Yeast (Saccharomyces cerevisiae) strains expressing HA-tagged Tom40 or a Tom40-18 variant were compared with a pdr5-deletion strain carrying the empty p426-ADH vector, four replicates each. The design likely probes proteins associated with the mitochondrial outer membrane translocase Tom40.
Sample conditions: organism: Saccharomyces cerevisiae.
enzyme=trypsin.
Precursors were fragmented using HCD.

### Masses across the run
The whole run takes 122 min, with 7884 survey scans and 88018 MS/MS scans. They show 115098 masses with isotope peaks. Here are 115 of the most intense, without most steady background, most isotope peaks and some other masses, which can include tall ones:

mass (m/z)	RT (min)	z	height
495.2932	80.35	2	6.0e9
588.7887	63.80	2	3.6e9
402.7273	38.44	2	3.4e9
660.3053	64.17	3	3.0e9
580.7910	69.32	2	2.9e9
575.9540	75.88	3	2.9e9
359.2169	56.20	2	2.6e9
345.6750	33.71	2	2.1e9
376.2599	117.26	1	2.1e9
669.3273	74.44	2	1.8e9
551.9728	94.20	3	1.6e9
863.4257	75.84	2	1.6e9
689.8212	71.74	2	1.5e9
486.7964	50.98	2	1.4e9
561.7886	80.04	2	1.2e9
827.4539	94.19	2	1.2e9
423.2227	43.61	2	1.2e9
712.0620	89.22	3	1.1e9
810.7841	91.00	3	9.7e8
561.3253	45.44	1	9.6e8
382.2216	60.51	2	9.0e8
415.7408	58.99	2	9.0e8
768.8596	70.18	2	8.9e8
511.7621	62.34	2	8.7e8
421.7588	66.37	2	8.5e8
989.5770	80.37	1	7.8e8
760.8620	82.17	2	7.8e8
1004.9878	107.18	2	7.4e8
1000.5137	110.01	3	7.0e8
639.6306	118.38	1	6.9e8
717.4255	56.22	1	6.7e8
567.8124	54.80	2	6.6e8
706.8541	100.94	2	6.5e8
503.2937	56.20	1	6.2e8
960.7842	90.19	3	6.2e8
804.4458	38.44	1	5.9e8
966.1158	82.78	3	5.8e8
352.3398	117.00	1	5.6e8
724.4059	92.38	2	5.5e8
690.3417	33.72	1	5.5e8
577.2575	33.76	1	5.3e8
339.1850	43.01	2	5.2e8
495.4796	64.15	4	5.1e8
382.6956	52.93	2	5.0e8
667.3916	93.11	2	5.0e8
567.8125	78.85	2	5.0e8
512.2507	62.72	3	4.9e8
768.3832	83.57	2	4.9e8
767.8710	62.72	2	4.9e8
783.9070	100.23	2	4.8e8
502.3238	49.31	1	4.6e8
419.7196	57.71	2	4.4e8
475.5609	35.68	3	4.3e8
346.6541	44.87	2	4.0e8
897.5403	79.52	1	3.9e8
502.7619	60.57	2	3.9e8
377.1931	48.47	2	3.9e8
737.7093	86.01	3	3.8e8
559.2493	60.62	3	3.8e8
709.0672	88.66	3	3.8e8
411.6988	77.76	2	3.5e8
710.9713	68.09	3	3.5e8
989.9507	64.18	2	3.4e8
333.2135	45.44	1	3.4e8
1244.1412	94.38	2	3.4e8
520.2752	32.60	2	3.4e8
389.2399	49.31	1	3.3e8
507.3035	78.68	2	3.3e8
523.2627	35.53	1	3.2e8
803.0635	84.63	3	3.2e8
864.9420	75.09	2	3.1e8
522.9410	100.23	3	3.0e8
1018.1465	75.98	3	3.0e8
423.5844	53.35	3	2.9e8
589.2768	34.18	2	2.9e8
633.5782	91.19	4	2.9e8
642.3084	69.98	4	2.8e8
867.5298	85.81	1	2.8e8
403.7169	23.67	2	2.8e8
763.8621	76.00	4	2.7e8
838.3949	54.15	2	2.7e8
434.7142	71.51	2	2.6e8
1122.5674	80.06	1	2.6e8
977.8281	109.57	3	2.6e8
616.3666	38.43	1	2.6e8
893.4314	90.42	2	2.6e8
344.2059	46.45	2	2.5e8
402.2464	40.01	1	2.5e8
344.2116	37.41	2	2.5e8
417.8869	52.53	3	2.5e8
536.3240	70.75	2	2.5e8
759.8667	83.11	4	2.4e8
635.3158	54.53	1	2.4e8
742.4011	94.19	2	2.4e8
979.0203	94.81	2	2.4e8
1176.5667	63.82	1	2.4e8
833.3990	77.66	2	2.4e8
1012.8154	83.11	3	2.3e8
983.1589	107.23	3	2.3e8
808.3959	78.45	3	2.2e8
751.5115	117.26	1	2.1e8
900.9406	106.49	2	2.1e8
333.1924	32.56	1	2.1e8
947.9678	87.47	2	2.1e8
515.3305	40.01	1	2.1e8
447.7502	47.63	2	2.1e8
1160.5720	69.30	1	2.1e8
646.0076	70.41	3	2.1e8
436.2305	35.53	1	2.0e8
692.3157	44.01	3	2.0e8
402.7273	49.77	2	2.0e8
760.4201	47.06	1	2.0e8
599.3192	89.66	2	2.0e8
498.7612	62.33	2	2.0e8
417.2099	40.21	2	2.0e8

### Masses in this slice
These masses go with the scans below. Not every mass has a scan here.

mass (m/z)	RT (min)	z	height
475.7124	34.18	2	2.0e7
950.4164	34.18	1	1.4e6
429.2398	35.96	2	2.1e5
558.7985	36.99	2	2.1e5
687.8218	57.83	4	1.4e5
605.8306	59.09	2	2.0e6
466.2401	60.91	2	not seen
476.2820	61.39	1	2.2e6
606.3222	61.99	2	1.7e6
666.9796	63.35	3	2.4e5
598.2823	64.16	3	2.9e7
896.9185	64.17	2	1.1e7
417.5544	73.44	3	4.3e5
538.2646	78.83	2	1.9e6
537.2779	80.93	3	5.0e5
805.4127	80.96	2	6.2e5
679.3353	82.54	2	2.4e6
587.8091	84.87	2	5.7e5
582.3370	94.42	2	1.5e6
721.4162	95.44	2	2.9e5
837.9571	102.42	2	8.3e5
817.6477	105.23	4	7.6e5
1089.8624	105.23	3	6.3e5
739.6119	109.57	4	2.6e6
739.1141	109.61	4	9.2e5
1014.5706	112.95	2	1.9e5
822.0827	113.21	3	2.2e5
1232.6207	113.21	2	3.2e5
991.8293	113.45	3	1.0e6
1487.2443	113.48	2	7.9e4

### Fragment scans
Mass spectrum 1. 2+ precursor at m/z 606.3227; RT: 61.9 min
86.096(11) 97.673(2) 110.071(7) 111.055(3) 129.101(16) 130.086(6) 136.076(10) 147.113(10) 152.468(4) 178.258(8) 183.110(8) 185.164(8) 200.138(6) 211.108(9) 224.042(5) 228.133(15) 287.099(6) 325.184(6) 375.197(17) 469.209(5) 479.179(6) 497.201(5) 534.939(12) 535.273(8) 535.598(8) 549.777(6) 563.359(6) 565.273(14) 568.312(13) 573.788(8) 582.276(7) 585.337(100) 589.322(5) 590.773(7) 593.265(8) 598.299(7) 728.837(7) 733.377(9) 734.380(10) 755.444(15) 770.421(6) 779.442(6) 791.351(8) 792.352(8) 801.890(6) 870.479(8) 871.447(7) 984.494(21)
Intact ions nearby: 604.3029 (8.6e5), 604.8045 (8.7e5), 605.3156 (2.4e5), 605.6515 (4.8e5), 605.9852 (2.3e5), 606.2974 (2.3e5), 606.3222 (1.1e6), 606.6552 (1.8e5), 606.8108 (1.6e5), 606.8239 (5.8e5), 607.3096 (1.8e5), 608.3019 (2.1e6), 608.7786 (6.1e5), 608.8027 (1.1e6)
Labelled peaks: 585.34 [y5], 984.49 [y9], 375.20 [y3], 129.10 [y1-H2O], 228.13 [b2], 755.44 [y7], 568.31 [y5-NH3], 86.10 [imm. L/I], 147.11 [y1], 211.11 [b2-NH3], 870.48 [y8], 130.09 [y1-NH3], 200.14 [a2], 287.10 [int(NN(+0.98)G)], 549.78 [y10++], 325.18 [int(PIN)], 497.20 [b5-NH3]
Likeliest peptide: LNNN(+0.98)GIPINNK (highly likely, 95%); or LNN(+0.98)NGIPINNK (less likely, 5%)
Positional isomers that this scan does not fully resolve.

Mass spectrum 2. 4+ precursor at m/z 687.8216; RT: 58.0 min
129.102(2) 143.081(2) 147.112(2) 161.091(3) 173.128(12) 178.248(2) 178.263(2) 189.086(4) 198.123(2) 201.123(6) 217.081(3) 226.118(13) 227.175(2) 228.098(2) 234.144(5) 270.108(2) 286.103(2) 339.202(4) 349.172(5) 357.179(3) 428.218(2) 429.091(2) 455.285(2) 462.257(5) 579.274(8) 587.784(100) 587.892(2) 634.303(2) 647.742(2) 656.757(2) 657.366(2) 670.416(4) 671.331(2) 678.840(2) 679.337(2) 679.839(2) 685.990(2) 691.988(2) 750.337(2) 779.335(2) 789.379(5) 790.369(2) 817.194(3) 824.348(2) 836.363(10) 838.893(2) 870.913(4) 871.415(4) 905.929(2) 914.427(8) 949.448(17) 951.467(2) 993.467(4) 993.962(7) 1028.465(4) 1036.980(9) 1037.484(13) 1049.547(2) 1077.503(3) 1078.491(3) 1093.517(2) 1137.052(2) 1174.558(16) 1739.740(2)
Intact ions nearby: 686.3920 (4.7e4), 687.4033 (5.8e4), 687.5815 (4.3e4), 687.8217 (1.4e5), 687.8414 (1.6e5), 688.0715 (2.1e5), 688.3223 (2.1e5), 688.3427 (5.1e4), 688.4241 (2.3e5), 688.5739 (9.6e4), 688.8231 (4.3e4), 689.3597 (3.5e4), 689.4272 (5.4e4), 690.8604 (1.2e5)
Labelled peaks: 1037.48 [y19++ 13C], 1036.98 [y19++], 914.43 [y16++], 993.96 [y18++ 13C], 789.38 [y14++], 871.42 [y15++ 13C], 189.09 [b2], 993.47 [y18++], 870.91 [y15++], 1028.47 [y19-NH3++], 161.09 [a2], 129.10 [y1-H2O], 147.11 [y1], 286.10 [b3-H2O], 1093.52 [y20++], 1049.55 [y10]
Likeliest peptide: STDTASLSSASYNNYHTHHTAANLGK (highly likely, 90%)

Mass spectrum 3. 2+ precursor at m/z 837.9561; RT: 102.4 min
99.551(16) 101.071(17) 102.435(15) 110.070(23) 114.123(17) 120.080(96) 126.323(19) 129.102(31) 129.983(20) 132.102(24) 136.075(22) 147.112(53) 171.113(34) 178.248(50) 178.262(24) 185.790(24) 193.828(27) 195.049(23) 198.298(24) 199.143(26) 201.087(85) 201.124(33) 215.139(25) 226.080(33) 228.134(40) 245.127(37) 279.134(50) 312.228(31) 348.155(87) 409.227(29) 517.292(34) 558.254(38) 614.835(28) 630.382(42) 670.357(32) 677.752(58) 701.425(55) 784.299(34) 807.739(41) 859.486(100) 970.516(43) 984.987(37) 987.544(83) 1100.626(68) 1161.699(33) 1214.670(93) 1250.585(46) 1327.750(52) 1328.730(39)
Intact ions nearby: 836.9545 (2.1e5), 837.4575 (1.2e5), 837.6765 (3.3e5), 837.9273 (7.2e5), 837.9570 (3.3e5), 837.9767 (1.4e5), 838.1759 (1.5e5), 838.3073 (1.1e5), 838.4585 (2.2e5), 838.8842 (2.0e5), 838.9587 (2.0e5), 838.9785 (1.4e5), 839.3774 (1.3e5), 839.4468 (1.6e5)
Labelled peaks: 859.49 [y8], 120.08 [imm. F], 1214.67 [y11], 348.16 [b3], 201.09 [b2], 987.54 [y9], 1100.63 [y10], 701.43 [y6], 147.11 [y1], 1327.75 [y12], 970.52 [y9-NH3], 630.38 [y5], 228.13 [int(LN)], 558.25 [b5-NH3], 517.29 [y4], 670.36 [b6-H2O], 129.10 [y1-H2O], 101.07 [imm. Q]
Likeliest peptide: EAFLNLQSAALQLEK (almost certain, 99%)

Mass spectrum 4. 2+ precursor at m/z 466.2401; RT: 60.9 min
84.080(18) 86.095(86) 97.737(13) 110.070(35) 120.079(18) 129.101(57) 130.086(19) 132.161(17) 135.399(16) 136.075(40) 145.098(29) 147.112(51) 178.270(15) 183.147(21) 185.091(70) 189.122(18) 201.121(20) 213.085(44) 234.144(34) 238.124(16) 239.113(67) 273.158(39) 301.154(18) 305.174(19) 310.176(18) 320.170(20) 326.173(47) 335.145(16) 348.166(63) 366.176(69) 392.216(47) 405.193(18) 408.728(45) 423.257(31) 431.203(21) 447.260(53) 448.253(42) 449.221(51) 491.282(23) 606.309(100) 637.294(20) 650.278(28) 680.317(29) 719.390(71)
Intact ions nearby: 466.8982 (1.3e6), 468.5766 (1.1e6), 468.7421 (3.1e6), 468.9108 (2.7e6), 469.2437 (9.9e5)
Labelled peaks: 606.31 [y6], 86.10 [imm. L/I], 719.39 [y7], 185.09 [a2], 129.10 [y1-H2O], 147.11 [y1], 392.22 [y4], 326.17 [b3], 408.73 [y8++], 213.09 [b2], 234.14 [y2], 680.32 [b7-H2O], 491.28 [y5], 130.09 [y1-NH3], 84.08 [imm. K-NH3]
Likeliest peptide: DPLDVSASK (almost certain, 99%)

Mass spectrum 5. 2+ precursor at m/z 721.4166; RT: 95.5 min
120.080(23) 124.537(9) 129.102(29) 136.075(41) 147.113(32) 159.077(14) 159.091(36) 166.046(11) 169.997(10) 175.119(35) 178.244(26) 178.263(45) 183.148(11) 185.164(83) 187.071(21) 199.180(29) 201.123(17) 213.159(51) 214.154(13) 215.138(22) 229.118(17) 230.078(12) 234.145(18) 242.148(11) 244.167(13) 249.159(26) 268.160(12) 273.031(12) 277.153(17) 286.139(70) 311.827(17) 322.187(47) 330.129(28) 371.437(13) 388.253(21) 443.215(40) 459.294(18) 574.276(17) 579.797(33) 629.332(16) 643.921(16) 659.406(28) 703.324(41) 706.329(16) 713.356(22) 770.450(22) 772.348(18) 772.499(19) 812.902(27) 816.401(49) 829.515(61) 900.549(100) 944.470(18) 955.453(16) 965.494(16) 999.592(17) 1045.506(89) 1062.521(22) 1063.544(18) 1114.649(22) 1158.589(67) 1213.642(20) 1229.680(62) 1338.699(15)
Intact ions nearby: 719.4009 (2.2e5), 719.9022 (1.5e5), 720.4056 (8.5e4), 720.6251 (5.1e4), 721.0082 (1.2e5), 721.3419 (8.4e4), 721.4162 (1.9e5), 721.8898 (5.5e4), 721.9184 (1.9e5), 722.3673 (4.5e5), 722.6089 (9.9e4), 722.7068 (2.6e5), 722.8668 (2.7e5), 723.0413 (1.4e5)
Labelled peaks: 900.55 [y10], 185.16 [a2], 286.14 [int(DVA)], 1229.68 [y13], 829.52 [y9], 213.16 [b2], 443.22 [b4], 147.11 [y1], 129.10 [y1-H2O], 659.41 [y7], 330.13 [int(DDV)], 1114.65 [y12], 388.25 [y4], 772.50 [y8], 459.29 [y5]
Likeliest peptide: VIDDVAGISIAGALK (almost certain, 99%)

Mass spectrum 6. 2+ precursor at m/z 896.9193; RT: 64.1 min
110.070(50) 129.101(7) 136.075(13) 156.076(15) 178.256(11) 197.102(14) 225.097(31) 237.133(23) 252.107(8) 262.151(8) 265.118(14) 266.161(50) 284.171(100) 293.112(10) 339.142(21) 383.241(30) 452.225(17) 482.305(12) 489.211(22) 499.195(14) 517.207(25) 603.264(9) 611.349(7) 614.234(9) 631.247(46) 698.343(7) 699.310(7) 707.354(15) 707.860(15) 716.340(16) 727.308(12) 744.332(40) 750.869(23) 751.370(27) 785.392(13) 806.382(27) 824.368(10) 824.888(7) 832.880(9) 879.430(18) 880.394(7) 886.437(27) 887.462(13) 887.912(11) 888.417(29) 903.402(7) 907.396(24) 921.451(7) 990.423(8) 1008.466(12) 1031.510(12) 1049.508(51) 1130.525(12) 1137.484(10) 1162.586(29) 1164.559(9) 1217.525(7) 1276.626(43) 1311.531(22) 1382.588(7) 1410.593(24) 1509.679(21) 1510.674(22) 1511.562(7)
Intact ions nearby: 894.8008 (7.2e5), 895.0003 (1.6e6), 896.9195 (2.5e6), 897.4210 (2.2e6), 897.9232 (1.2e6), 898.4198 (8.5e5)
Labelled peaks: 284.17 [y2], 1049.51 [y8], 266.16 [y2-H2O], 110.07 [imm. H], 631.25 [b5], 1276.63 [y10], 744.33 [b6], 225.10 [int(SH)], 383.24 [y3], 888.42 [prec-NH3++], 1162.59 [y9], 886.44 [y7], 806.38 [y13-H2O++], 751.37 [y12++ 13C], 517.21 [b4], 907.40 [b7], 1410.59 [b11], 237.13 [int(VH)], 750.87 [y12++], 1510.67 [b12 13C], 489.21 [a4], 1311.53 [b10], 339.14 [int(SHN)], 1509.68 [b12], 452.23 [int(SHNL)], 716.34 [a6], 707.35 [y11++], 707.86 [y11++ 13C], 265.12 [a2], 197.10 [int(SH-CO)], 499.20 [b4-H2O], 136.08 [imm. Y], 785.39 [y6], 1031.51 [y8-H2O], 727.31 [b6-NH3], 482.31 [y4], 887.91 [prec-H2O++], 293.11 [b2], 252.11 [int(HN)], 990.42 [b8-H2O], 611.35 [y5], 698.34 [y11-H2O++], 129.10 [y1-H2O]
Likeliest peptide: YESHNLYTC[+71.0371]EVVHK (highly likely, 90%)

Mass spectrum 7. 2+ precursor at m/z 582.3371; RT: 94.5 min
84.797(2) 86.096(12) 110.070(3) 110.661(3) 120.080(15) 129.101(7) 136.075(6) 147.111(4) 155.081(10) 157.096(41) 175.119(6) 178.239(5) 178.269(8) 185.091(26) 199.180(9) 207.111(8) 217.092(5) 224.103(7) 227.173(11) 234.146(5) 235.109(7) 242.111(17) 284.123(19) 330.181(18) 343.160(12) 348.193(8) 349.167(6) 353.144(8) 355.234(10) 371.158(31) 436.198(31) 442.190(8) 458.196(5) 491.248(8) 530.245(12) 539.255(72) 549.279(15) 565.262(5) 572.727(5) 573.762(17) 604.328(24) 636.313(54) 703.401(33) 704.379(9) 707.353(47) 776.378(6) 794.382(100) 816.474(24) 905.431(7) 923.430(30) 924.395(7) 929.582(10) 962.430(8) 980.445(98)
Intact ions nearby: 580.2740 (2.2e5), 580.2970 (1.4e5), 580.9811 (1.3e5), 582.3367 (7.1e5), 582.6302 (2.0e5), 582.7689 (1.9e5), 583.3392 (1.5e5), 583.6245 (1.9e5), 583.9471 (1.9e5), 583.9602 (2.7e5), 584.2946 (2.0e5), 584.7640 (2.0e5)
Labelled peaks: 703.40 [y6], 604.33 [y5], 330.18 [b3-H2O], 120.08 [imm. F], 86.10 [imm. L/I], 929.58 [y8], 348.19 [b3], 207.11 [a2], 491.25 [y4], 235.11 [b2], 129.10 [y1-H2O], 234.15 [y2], 147.11 [y1]
Likeliest peptide: FSLLVIEQSK (almost certain, 99%)

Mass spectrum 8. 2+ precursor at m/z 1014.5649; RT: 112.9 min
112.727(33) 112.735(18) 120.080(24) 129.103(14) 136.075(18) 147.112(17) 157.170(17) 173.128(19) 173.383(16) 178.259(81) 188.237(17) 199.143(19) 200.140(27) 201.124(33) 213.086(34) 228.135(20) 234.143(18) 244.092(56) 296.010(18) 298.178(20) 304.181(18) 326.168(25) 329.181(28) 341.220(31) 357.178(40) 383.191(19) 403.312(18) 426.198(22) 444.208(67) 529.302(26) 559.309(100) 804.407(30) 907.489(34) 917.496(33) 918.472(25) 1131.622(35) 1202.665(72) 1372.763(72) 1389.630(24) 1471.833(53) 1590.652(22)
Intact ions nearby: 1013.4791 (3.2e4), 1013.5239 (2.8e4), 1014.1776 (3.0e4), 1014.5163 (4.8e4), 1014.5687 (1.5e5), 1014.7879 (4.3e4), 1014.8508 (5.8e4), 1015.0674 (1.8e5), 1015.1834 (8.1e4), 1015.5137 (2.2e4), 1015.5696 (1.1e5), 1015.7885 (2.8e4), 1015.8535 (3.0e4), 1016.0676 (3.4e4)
Labelled peaks: 1372.76 [y13], 1202.67 [y11], 444.21 [b4], 1471.83 [y14], 357.18 [int(IQD)], 1131.62 [y10], 917.50 [y8], 201.12 [b2], 341.22 [int(VGLA)], 804.41 [y7], 329.18 [b3], 426.20 [b4-H2O], 173.13 [a2], 147.11 [y1], 129.10 [y1-H2O]
Likeliest peptide: SIQDIVGLATLIVNTDVEK (almost certain, 99%)

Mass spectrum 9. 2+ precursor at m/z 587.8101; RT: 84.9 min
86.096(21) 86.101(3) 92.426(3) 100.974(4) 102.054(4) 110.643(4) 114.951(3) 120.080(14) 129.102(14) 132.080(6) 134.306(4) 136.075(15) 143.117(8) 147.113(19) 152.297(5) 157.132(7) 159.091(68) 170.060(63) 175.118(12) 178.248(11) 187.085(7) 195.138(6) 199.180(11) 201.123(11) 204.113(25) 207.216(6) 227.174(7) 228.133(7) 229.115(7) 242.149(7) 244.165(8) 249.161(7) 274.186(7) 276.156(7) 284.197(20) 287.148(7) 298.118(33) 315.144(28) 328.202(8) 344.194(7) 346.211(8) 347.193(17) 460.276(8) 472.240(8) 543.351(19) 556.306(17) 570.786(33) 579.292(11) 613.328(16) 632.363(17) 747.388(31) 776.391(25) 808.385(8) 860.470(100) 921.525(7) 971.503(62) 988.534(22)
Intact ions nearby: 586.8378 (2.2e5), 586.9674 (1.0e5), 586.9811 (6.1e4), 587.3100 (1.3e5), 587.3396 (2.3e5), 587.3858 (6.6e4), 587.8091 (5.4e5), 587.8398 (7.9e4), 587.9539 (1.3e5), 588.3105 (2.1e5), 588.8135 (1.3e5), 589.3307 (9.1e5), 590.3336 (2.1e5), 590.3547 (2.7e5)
Labelled peaks: 860.47 [y8], 159.09 [imm. W], 971.50 [y9-NH3], 298.12 [b2-NH3], 747.39 [y7], 315.14 [b2], 988.53 [y9], 86.10 [imm. L/I], 147.11 [y1], 632.36 [y6], 347.19 [y3], 129.10 [y1-H2O], 579.29 [prec-NH3++], 460.28 [y4], 287.15 [a2], 276.16 [y2], 242.15 [int(QL)], 102.05 [imm. E]
Likeliest peptide: WQLDATLAEK (almost certain, 99%)

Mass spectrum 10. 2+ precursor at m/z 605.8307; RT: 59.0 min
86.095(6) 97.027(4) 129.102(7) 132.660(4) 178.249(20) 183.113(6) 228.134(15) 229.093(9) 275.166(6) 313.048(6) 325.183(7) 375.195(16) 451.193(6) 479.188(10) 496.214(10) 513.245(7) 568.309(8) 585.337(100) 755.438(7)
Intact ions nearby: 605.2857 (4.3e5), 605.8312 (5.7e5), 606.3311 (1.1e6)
Against scan 1, the neutral mass is about 0.98 Da lighter. The peaks in common include scan 1's b2, y3, y5 and y7.
Labelled peaks: 585.34 [y5], 375.20 [y3], 228.13 [b2], 496.21 [b5-NH3], 229.09 [int(NN)], 568.31 [y5-NH3], 755.44 [y7], 129.10 [y1-H2O], 513.25 [b5], 86.10 [imm. L/I]
Likeliest peptide: LNNNGIPINNK (almost certain, 99%)

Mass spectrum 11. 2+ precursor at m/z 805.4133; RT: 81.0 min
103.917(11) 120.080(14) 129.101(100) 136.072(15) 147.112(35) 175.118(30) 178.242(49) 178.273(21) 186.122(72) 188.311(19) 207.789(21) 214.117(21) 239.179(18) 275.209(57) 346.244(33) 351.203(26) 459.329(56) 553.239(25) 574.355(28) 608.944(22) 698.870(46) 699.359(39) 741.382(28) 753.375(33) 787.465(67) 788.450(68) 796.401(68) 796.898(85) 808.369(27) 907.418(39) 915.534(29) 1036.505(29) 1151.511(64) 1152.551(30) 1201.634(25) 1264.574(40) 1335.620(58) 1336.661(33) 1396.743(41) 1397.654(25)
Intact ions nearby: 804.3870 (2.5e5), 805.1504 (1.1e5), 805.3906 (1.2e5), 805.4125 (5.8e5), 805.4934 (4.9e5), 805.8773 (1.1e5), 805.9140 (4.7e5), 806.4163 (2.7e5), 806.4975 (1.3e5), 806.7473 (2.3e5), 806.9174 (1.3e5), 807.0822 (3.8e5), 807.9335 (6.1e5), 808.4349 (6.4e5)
Labelled peaks: 129.10 [y1-H2O], 796.90 [prec-NH3++], 186.12 [a2], 796.40 [prec-H2O++], 1151.51 [b10], 1335.62 [b12], 275.21 [y2], 459.33 [y4], 698.87 [y12++], 1264.57 [b11], 907.42 [b8], 147.11 [y1], 346.24 [y3], 915.53 [y8], 574.36 [y5], 808.37 [b7], 214.12 [b2]
Likeliest peptide: NVDDHNLVEDLAKK (almost certain, 99%)

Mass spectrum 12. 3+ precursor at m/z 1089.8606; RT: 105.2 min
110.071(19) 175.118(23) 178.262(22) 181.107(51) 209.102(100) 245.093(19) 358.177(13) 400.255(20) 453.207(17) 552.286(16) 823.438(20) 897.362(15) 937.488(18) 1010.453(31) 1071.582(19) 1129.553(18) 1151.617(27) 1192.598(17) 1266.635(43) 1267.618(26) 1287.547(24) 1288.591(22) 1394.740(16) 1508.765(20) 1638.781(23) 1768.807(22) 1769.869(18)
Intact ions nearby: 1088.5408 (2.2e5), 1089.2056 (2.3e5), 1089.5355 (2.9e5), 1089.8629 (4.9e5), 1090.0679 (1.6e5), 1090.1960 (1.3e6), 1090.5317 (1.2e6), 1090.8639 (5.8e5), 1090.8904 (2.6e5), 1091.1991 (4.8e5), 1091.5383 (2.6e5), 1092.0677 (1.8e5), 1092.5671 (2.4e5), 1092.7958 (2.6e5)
Labelled peaks: 209.10 [b2], 181.11 [a2], 1266.64 [y11], 1010.45 [b9], 1151.62 [y10], 1287.55 [b11], 175.12 [y1], 1508.77 [y13], 823.44 [y7], 110.07 [imm. H], 245.09 [int(PM(+15.99))], 937.49 [y8], 1129.55 [y19++], 453.21 [y3], 1394.74 [y12], 552.29 [y4], 897.36 [b8], 358.18 [int(PM(+15.99)I)]
Likeliest peptide: HAPM(+15.99)ISDEIYNIVMENKDTLNSAIVYDR (highly likely, 90%)

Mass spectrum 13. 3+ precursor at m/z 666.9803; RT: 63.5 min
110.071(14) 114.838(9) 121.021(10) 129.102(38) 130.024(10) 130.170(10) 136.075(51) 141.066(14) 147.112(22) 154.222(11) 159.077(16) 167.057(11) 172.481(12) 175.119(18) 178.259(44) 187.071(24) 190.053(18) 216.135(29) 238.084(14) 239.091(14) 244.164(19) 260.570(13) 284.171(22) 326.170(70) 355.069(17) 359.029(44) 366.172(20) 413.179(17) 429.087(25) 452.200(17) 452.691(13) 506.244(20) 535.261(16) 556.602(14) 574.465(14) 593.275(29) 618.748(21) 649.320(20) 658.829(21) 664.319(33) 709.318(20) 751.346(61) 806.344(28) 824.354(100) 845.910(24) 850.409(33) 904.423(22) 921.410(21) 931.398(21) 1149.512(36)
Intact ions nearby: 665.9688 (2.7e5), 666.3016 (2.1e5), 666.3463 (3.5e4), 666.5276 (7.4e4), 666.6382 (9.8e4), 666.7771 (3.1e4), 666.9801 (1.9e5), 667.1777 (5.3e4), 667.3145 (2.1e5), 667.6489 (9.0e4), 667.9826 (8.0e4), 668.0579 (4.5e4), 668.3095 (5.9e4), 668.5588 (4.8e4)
Labelled peaks: 824.35 [b7], 326.17 [int(DPL)], 751.35 [y7], 1149.51 [b10], 850.41 [y8], 664.32 [y6], 593.28 [y5], 806.34 [b7-H2O], 921.41 [b8], 709.32 [b6], 366.17 [b3], 506.24 [y4], 452.20 [b8-H2O++], 110.07 [imm. H], 452.69 [b8-NH3++]
Likeliest peptide: EVHTNQDPLDVSASKTEE (almost certain, 99%)

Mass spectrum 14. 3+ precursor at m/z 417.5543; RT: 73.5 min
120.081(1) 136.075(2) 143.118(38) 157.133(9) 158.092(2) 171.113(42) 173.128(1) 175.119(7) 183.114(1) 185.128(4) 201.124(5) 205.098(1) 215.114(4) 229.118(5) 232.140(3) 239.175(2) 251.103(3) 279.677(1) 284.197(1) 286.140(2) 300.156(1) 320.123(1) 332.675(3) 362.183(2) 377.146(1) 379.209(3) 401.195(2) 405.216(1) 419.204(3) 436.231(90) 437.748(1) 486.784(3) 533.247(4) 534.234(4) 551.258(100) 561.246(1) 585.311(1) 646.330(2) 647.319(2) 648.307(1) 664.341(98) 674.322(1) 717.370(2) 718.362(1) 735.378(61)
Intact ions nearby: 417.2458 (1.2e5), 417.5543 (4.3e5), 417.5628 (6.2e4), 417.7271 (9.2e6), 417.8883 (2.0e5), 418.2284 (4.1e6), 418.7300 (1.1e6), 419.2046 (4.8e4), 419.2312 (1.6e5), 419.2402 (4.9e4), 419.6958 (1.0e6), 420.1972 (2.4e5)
Labelled peaks: 436.23 [b8++], 175.12 [y1], 201.12 [b3++], 215.11 [y2-NH3], 232.14 [y2], 379.21 [y3], 362.18 [y3-NH3], 158.09 [y1-NH3], 646.33 [b6], 120.08 [imm. F], 377.15 [int(MASS)], 674.32 [y6-NH3]
Likeliest peptide: RLMASSPQFGR as its M+1 isotope (highly likely, 90%)

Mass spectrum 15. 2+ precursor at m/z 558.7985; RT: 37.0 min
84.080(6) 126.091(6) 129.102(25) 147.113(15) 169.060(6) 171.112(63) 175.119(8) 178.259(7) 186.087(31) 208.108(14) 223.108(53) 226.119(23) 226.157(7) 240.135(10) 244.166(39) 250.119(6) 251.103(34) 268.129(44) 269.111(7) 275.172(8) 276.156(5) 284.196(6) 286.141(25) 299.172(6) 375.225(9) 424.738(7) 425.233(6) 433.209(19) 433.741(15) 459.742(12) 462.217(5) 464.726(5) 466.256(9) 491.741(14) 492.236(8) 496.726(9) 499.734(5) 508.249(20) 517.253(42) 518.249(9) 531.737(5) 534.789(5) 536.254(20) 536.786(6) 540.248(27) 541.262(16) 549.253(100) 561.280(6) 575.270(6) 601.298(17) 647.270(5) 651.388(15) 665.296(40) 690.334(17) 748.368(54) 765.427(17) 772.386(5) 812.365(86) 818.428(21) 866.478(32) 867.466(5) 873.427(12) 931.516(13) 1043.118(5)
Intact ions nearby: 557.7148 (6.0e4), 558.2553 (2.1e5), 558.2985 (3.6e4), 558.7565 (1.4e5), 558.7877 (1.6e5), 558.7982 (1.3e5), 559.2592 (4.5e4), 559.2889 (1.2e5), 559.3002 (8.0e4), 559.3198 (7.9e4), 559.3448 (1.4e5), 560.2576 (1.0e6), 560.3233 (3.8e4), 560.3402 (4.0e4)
Labelled peaks: 244.17 [y2], 186.09 [b2], 129.10 [y1-H2O], 818.43 [y7], 690.33 [y6], 147.11 [y1], 931.52 [y8], 873.43 [b8], 466.26 [y8++], 226.16 [y2-H2O], 299.17 [b3], 84.08 [imm. K-NH3], 169.06 [b2-NH3], 561.28 [y5], 772.39 [b7]
Likeliest peptide: GQIKEESTPK (almost certain, 99%)

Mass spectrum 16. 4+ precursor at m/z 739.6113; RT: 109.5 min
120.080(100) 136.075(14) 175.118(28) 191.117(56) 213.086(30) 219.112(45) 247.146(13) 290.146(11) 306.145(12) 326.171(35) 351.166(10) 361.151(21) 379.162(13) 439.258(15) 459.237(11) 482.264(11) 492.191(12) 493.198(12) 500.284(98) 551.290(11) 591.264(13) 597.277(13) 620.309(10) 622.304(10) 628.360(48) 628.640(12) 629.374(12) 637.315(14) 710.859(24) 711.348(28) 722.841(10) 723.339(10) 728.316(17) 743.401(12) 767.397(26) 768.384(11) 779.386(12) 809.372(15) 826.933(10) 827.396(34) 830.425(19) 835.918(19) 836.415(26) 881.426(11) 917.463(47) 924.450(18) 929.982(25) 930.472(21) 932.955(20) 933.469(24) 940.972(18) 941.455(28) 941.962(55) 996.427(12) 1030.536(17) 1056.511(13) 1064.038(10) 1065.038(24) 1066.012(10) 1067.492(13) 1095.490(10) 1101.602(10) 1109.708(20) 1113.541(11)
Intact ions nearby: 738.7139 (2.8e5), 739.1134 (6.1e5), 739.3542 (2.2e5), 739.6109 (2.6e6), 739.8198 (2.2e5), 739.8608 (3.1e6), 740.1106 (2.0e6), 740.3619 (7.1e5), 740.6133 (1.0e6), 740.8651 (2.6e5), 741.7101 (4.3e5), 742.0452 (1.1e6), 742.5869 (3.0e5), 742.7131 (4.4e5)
Labelled peaks: 120.08 [imm. F], 500.28 [y4], 191.12 [a2], 941.96 [y17++], 917.46 [y8], 219.11 [b2], 326.17 [int(PID)], 175.12 [y1], 767.40 [y14++], 710.86 [y13++], 1065.04 [y19++], 932.96 [y17-H2O++], 830.43 [y7], 728.32 [b7], 1030.54 [y9], 809.37 [b8-H2O], 136.08 [imm. Y], 637.32 [y12++], 247.15 [int(VF)], 379.16 [int(SAGY)], 597.28 [b6], 1056.51 [y19-NH3++], 743.40 [y6], 306.15 [b3], 290.15 [y2], 459.24 [y8++], 551.29 [y10++], 482.26 [y4-H2O], 1101.60 [y10]
Likeliest peptide: FASAGYMVFVPDILFGDAISSDKPIDR + an aluminium ion in place of three protons (+23.958 Da) (site open) (highly likely, 90%)

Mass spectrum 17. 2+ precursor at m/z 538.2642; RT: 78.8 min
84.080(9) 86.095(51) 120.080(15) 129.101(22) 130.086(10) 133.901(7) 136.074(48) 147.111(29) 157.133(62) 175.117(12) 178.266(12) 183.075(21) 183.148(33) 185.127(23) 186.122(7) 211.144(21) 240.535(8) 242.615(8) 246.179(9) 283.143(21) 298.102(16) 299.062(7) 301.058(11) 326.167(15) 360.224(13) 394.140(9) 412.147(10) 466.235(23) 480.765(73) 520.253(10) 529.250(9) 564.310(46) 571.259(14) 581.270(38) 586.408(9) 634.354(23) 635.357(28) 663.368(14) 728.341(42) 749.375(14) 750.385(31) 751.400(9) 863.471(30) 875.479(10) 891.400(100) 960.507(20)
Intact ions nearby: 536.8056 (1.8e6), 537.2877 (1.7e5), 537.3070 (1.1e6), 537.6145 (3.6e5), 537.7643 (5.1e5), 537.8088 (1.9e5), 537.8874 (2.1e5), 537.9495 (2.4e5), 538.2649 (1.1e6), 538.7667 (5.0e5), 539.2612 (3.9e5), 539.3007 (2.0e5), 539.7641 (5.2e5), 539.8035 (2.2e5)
Labelled peaks: 891.40 [y6], 157.13 [a2], 86.10 [imm. L/I], 136.07 [imm. Y], 728.34 [y5], 581.27 [y4], 466.24 [y3], 185.13 [b2], 120.08 [imm. F], 175.12 [y1], 529.25 [prec-H2O++]
Likeliest peptide: AIYFDYQR (almost certain, 99%)

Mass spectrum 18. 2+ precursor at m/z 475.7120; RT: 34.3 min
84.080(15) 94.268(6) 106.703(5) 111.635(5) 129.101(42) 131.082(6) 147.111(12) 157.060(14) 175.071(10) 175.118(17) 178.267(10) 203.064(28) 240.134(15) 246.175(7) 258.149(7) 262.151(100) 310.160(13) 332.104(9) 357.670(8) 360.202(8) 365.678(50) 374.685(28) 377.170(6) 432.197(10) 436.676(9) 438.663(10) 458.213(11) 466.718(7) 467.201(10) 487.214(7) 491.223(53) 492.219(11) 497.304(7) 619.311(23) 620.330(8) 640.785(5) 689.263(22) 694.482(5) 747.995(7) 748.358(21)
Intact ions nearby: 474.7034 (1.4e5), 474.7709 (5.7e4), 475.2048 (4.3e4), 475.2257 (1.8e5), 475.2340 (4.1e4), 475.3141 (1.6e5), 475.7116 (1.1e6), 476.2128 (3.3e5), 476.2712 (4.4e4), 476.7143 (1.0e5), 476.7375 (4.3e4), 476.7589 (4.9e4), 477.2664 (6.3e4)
Labelled peaks: 262.15 [y2], 491.22 [y4], 365.68 [y6-H2O++], 374.69 [y6++], 203.06 [b2], 619.31 [y5], 689.26 [b6], 748.36 [y6], 175.12 [y1], 84.08 [imm. K-NH3], 310.16 [y5++], 432.20 [y7++], 175.07 [a2], 467.20 [prec-NH3++], 332.10 [b3], 487.21 [int(DEKN)]
Likeliest peptide: SDEKNDSR (almost certain, 99%)

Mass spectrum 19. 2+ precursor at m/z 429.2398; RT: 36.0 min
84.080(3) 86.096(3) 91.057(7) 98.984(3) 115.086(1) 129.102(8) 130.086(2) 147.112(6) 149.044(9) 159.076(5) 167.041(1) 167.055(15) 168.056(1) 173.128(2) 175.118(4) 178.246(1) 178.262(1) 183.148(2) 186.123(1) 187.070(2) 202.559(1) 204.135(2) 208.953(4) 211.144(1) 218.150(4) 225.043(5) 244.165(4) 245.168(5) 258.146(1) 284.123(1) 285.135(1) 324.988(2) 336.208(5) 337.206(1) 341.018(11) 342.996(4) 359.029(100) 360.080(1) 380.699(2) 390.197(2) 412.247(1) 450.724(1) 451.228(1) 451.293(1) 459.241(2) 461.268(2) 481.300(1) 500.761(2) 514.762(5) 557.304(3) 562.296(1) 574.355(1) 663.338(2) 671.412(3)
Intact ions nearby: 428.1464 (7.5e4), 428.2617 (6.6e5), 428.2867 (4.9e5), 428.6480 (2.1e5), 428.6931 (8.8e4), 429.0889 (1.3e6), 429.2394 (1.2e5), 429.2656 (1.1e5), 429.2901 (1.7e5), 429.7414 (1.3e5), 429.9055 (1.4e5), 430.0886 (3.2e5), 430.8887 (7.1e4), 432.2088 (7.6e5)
Labelled peaks: 129.10 [y1-H2O], 147.11 [y1], 159.08 [a2], 336.21 [y6++], 84.08 [imm. K-NH3], 671.41 [y6], 86.10 [imm. L/I], 130.09 [y1-NH3], 461.27 [y4], 187.07 [b2], 574.36 [y5], 284.12 [b3]
Likeliest peptide: DAPIKADK (highly likely, 90%)

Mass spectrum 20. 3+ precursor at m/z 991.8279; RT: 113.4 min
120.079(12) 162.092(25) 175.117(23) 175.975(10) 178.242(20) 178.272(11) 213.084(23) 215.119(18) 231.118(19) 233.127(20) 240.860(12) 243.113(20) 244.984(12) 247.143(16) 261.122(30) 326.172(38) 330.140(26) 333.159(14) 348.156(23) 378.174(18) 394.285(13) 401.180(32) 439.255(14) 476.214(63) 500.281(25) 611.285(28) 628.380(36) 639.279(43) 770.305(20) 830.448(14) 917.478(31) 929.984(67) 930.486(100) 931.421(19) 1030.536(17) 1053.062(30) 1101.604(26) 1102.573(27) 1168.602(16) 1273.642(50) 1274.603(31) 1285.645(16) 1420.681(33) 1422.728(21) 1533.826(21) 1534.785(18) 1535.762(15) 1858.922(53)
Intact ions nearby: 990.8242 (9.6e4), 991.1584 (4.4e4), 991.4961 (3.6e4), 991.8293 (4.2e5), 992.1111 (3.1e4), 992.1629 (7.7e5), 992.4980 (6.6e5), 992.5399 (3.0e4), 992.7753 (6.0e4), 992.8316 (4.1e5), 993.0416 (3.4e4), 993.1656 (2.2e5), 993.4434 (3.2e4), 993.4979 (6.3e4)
Compared with scan 16, the neutral mass is about 18.05 Da heavier. Shared peaks include that scan's y1, y4, y8, y9 and y10.
Labelled peaks: 930.49 [y17++ 13C], 929.98 [y17++], 476.21 [b5], 1858.92 [y17], 1273.64 [y12], 639.28 [b6], 326.17 [int(PDI)], 628.38 [y5], 1420.68 [y13], 401.18 [b4-H2O], 917.48 [y8], 1053.06 [y19++], 261.12 [b2], 611.29 [a6], 1102.57 [y20++], 1101.60 [y10], 330.14 [b3-H2O], 162.09 [a1], 500.28 [y4], 348.16 [b3], 175.12 [y1], 243.11 [b2-H2O], 233.13 [a2], 770.31 [b7], 231.12 [int(MV)], 1030.54 [y9], 247.14 [int(VF)], 1535.76 [b14-H2O], 830.45 [y7], 439.26 [int(PDIL)], 120.08 [imm. F]
Likeliest peptide: (+42.01)-FASAGYMVFVPDILFGDAISSDKPIDR (highly likely, 90%)

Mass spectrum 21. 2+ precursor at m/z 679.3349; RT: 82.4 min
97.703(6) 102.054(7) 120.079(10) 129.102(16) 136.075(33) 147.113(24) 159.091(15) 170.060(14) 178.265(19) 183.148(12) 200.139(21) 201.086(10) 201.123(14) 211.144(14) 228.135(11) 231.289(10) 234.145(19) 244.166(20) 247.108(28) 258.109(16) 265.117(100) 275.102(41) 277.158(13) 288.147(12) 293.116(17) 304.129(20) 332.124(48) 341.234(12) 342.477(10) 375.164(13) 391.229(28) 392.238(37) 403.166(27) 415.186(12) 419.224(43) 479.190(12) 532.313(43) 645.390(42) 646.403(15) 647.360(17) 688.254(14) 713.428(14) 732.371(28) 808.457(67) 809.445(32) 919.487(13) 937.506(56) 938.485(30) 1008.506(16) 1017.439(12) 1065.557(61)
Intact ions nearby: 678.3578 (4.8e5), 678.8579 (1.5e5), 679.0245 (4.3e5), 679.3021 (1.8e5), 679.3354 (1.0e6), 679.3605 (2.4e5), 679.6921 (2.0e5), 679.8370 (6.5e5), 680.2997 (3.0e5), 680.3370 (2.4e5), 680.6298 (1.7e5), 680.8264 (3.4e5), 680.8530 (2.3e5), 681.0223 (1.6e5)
Labelled peaks: 265.12 [a2], 808.46 [y7], 1065.56 [y10], 937.51 [y8], 332.12 [b3-H2O], 419.22 [y4], 532.31 [y5], 645.39 [y6], 275.10 [b2-H2O], 136.08 [imm. Y], 147.11 [y1], 200.14 [int(IN-CO)], 234.15 [y2], 293.12 [b2], 258.11 [int(GAE)], 129.10 [y1-H2O], 919.49 [y8-H2O], 228.14 [int(IN)], 201.09 [int(AE)], 102.05 [a1]
Likeliest peptide: EYGAEYLINASK (almost certain, 99%)

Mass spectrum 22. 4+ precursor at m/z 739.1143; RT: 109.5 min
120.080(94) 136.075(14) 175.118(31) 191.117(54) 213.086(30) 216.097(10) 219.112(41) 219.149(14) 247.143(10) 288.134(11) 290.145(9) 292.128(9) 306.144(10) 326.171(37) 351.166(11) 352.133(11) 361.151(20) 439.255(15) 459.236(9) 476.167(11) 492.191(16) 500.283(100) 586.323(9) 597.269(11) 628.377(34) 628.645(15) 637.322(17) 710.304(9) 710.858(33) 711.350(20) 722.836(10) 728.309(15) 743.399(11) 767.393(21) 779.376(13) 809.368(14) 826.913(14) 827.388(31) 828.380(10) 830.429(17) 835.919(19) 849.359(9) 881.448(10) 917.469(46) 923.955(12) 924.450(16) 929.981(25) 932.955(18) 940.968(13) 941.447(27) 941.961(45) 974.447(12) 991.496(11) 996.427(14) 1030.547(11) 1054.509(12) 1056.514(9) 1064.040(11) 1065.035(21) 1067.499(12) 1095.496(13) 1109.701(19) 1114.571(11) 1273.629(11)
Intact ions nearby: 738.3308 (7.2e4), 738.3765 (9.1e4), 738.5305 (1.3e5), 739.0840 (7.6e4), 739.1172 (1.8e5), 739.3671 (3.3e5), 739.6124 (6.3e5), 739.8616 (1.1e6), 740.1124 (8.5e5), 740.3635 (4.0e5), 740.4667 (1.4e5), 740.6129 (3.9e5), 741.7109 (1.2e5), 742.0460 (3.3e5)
Labelled peaks: none made
Likeliest peptide: no reliable match

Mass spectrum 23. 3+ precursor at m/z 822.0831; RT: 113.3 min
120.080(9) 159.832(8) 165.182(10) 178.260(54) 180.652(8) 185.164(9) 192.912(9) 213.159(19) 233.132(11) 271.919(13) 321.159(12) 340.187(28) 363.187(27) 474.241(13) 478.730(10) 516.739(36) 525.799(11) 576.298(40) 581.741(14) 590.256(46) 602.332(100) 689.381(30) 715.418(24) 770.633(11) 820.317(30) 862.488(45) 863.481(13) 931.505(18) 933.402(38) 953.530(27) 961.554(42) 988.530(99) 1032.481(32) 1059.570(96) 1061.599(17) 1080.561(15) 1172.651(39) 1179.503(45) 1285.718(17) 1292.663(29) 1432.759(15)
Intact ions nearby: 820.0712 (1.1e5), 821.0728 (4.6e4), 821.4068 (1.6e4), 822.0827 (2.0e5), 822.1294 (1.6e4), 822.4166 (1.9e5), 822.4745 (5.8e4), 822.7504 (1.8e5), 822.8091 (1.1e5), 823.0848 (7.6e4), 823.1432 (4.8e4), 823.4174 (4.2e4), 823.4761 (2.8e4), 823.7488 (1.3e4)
Labelled peaks: 988.53 [y9], 1059.57 [y10], 1179.50 [b11], 576.30 [y5], 1172.65 [y11], 933.40 [b9], 1032.48 [b10], 689.38 [y6], 820.32 [b8], 363.19 [y3], 213.16 [int(LV)], 931.51 [y8], 1285.72 [y12], 1432.76 [y13], 474.24 [int(NLVM(+15.99))], 185.16 [int(LV-CO)]
Likeliest peptide: IDM(+15.99)GDGTNLVM(+15.99)ILAGELLNVSEK (almost certain, 99%)

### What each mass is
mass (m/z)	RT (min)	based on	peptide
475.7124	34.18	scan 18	SDEKNDSR
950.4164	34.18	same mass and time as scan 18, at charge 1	SDEKNDSR
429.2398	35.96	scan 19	DAPIKADK
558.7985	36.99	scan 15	GQIKEESTPK
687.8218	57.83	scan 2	STDTASLSSASYNNYHTHHTAANLGK
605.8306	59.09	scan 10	LNNNGIPINNK
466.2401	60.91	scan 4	DPLDVSASK
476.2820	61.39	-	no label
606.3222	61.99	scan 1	LNNN(+0.98)GIPINNK (site uncertain)
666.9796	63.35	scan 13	EVHTNQDPLDVSASKTEE
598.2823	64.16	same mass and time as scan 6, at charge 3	YESHNLYTC[+71.0371]EVVHK
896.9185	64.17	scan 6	YESHNLYTC[+71.0371]EVVHK
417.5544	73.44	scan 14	RLMASSPQFGR as its M+1 isotope
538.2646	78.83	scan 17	AIYFDYQR
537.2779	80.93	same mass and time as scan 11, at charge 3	NVDDHNLVEDLAKK
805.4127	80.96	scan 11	NVDDHNLVEDLAKK
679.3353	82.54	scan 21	EYGAEYLINASK
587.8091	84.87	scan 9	WQLDATLAEK
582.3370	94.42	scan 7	FSLLVIEQSK
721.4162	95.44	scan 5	VIDDVAGISIAGALK
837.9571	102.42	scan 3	EAFLNLQSAALQLEK
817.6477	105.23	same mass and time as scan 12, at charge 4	HAPM(+15.99)ISDEIYNIVMENKDTLNSAIVYDR
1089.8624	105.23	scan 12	HAPM(+15.99)ISDEIYNIVMENKDTLNSAIVYDR
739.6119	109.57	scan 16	FASAGYMVFVPDILFGDAISSDKPIDR and an aluminium ion in place of three protons (+23.958 Da), position not fixed by the fragments
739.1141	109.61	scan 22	no label
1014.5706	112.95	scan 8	SIQDIVGLATLIVNTDVEK
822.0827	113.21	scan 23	IDM(+15.99)GDGTNLVM(+15.99)ILAGELLNVSEK
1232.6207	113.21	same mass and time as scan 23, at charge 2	IDM(+15.99)GDGTNLVM(+15.99)ILAGELLNVSEK
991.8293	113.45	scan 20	(+42.01)-FASAGYMVFVPDILFGDAISSDKPIDR
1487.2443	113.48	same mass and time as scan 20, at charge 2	(+42.01)-FASAGYMVFVPDILFGDAISSDKPIDR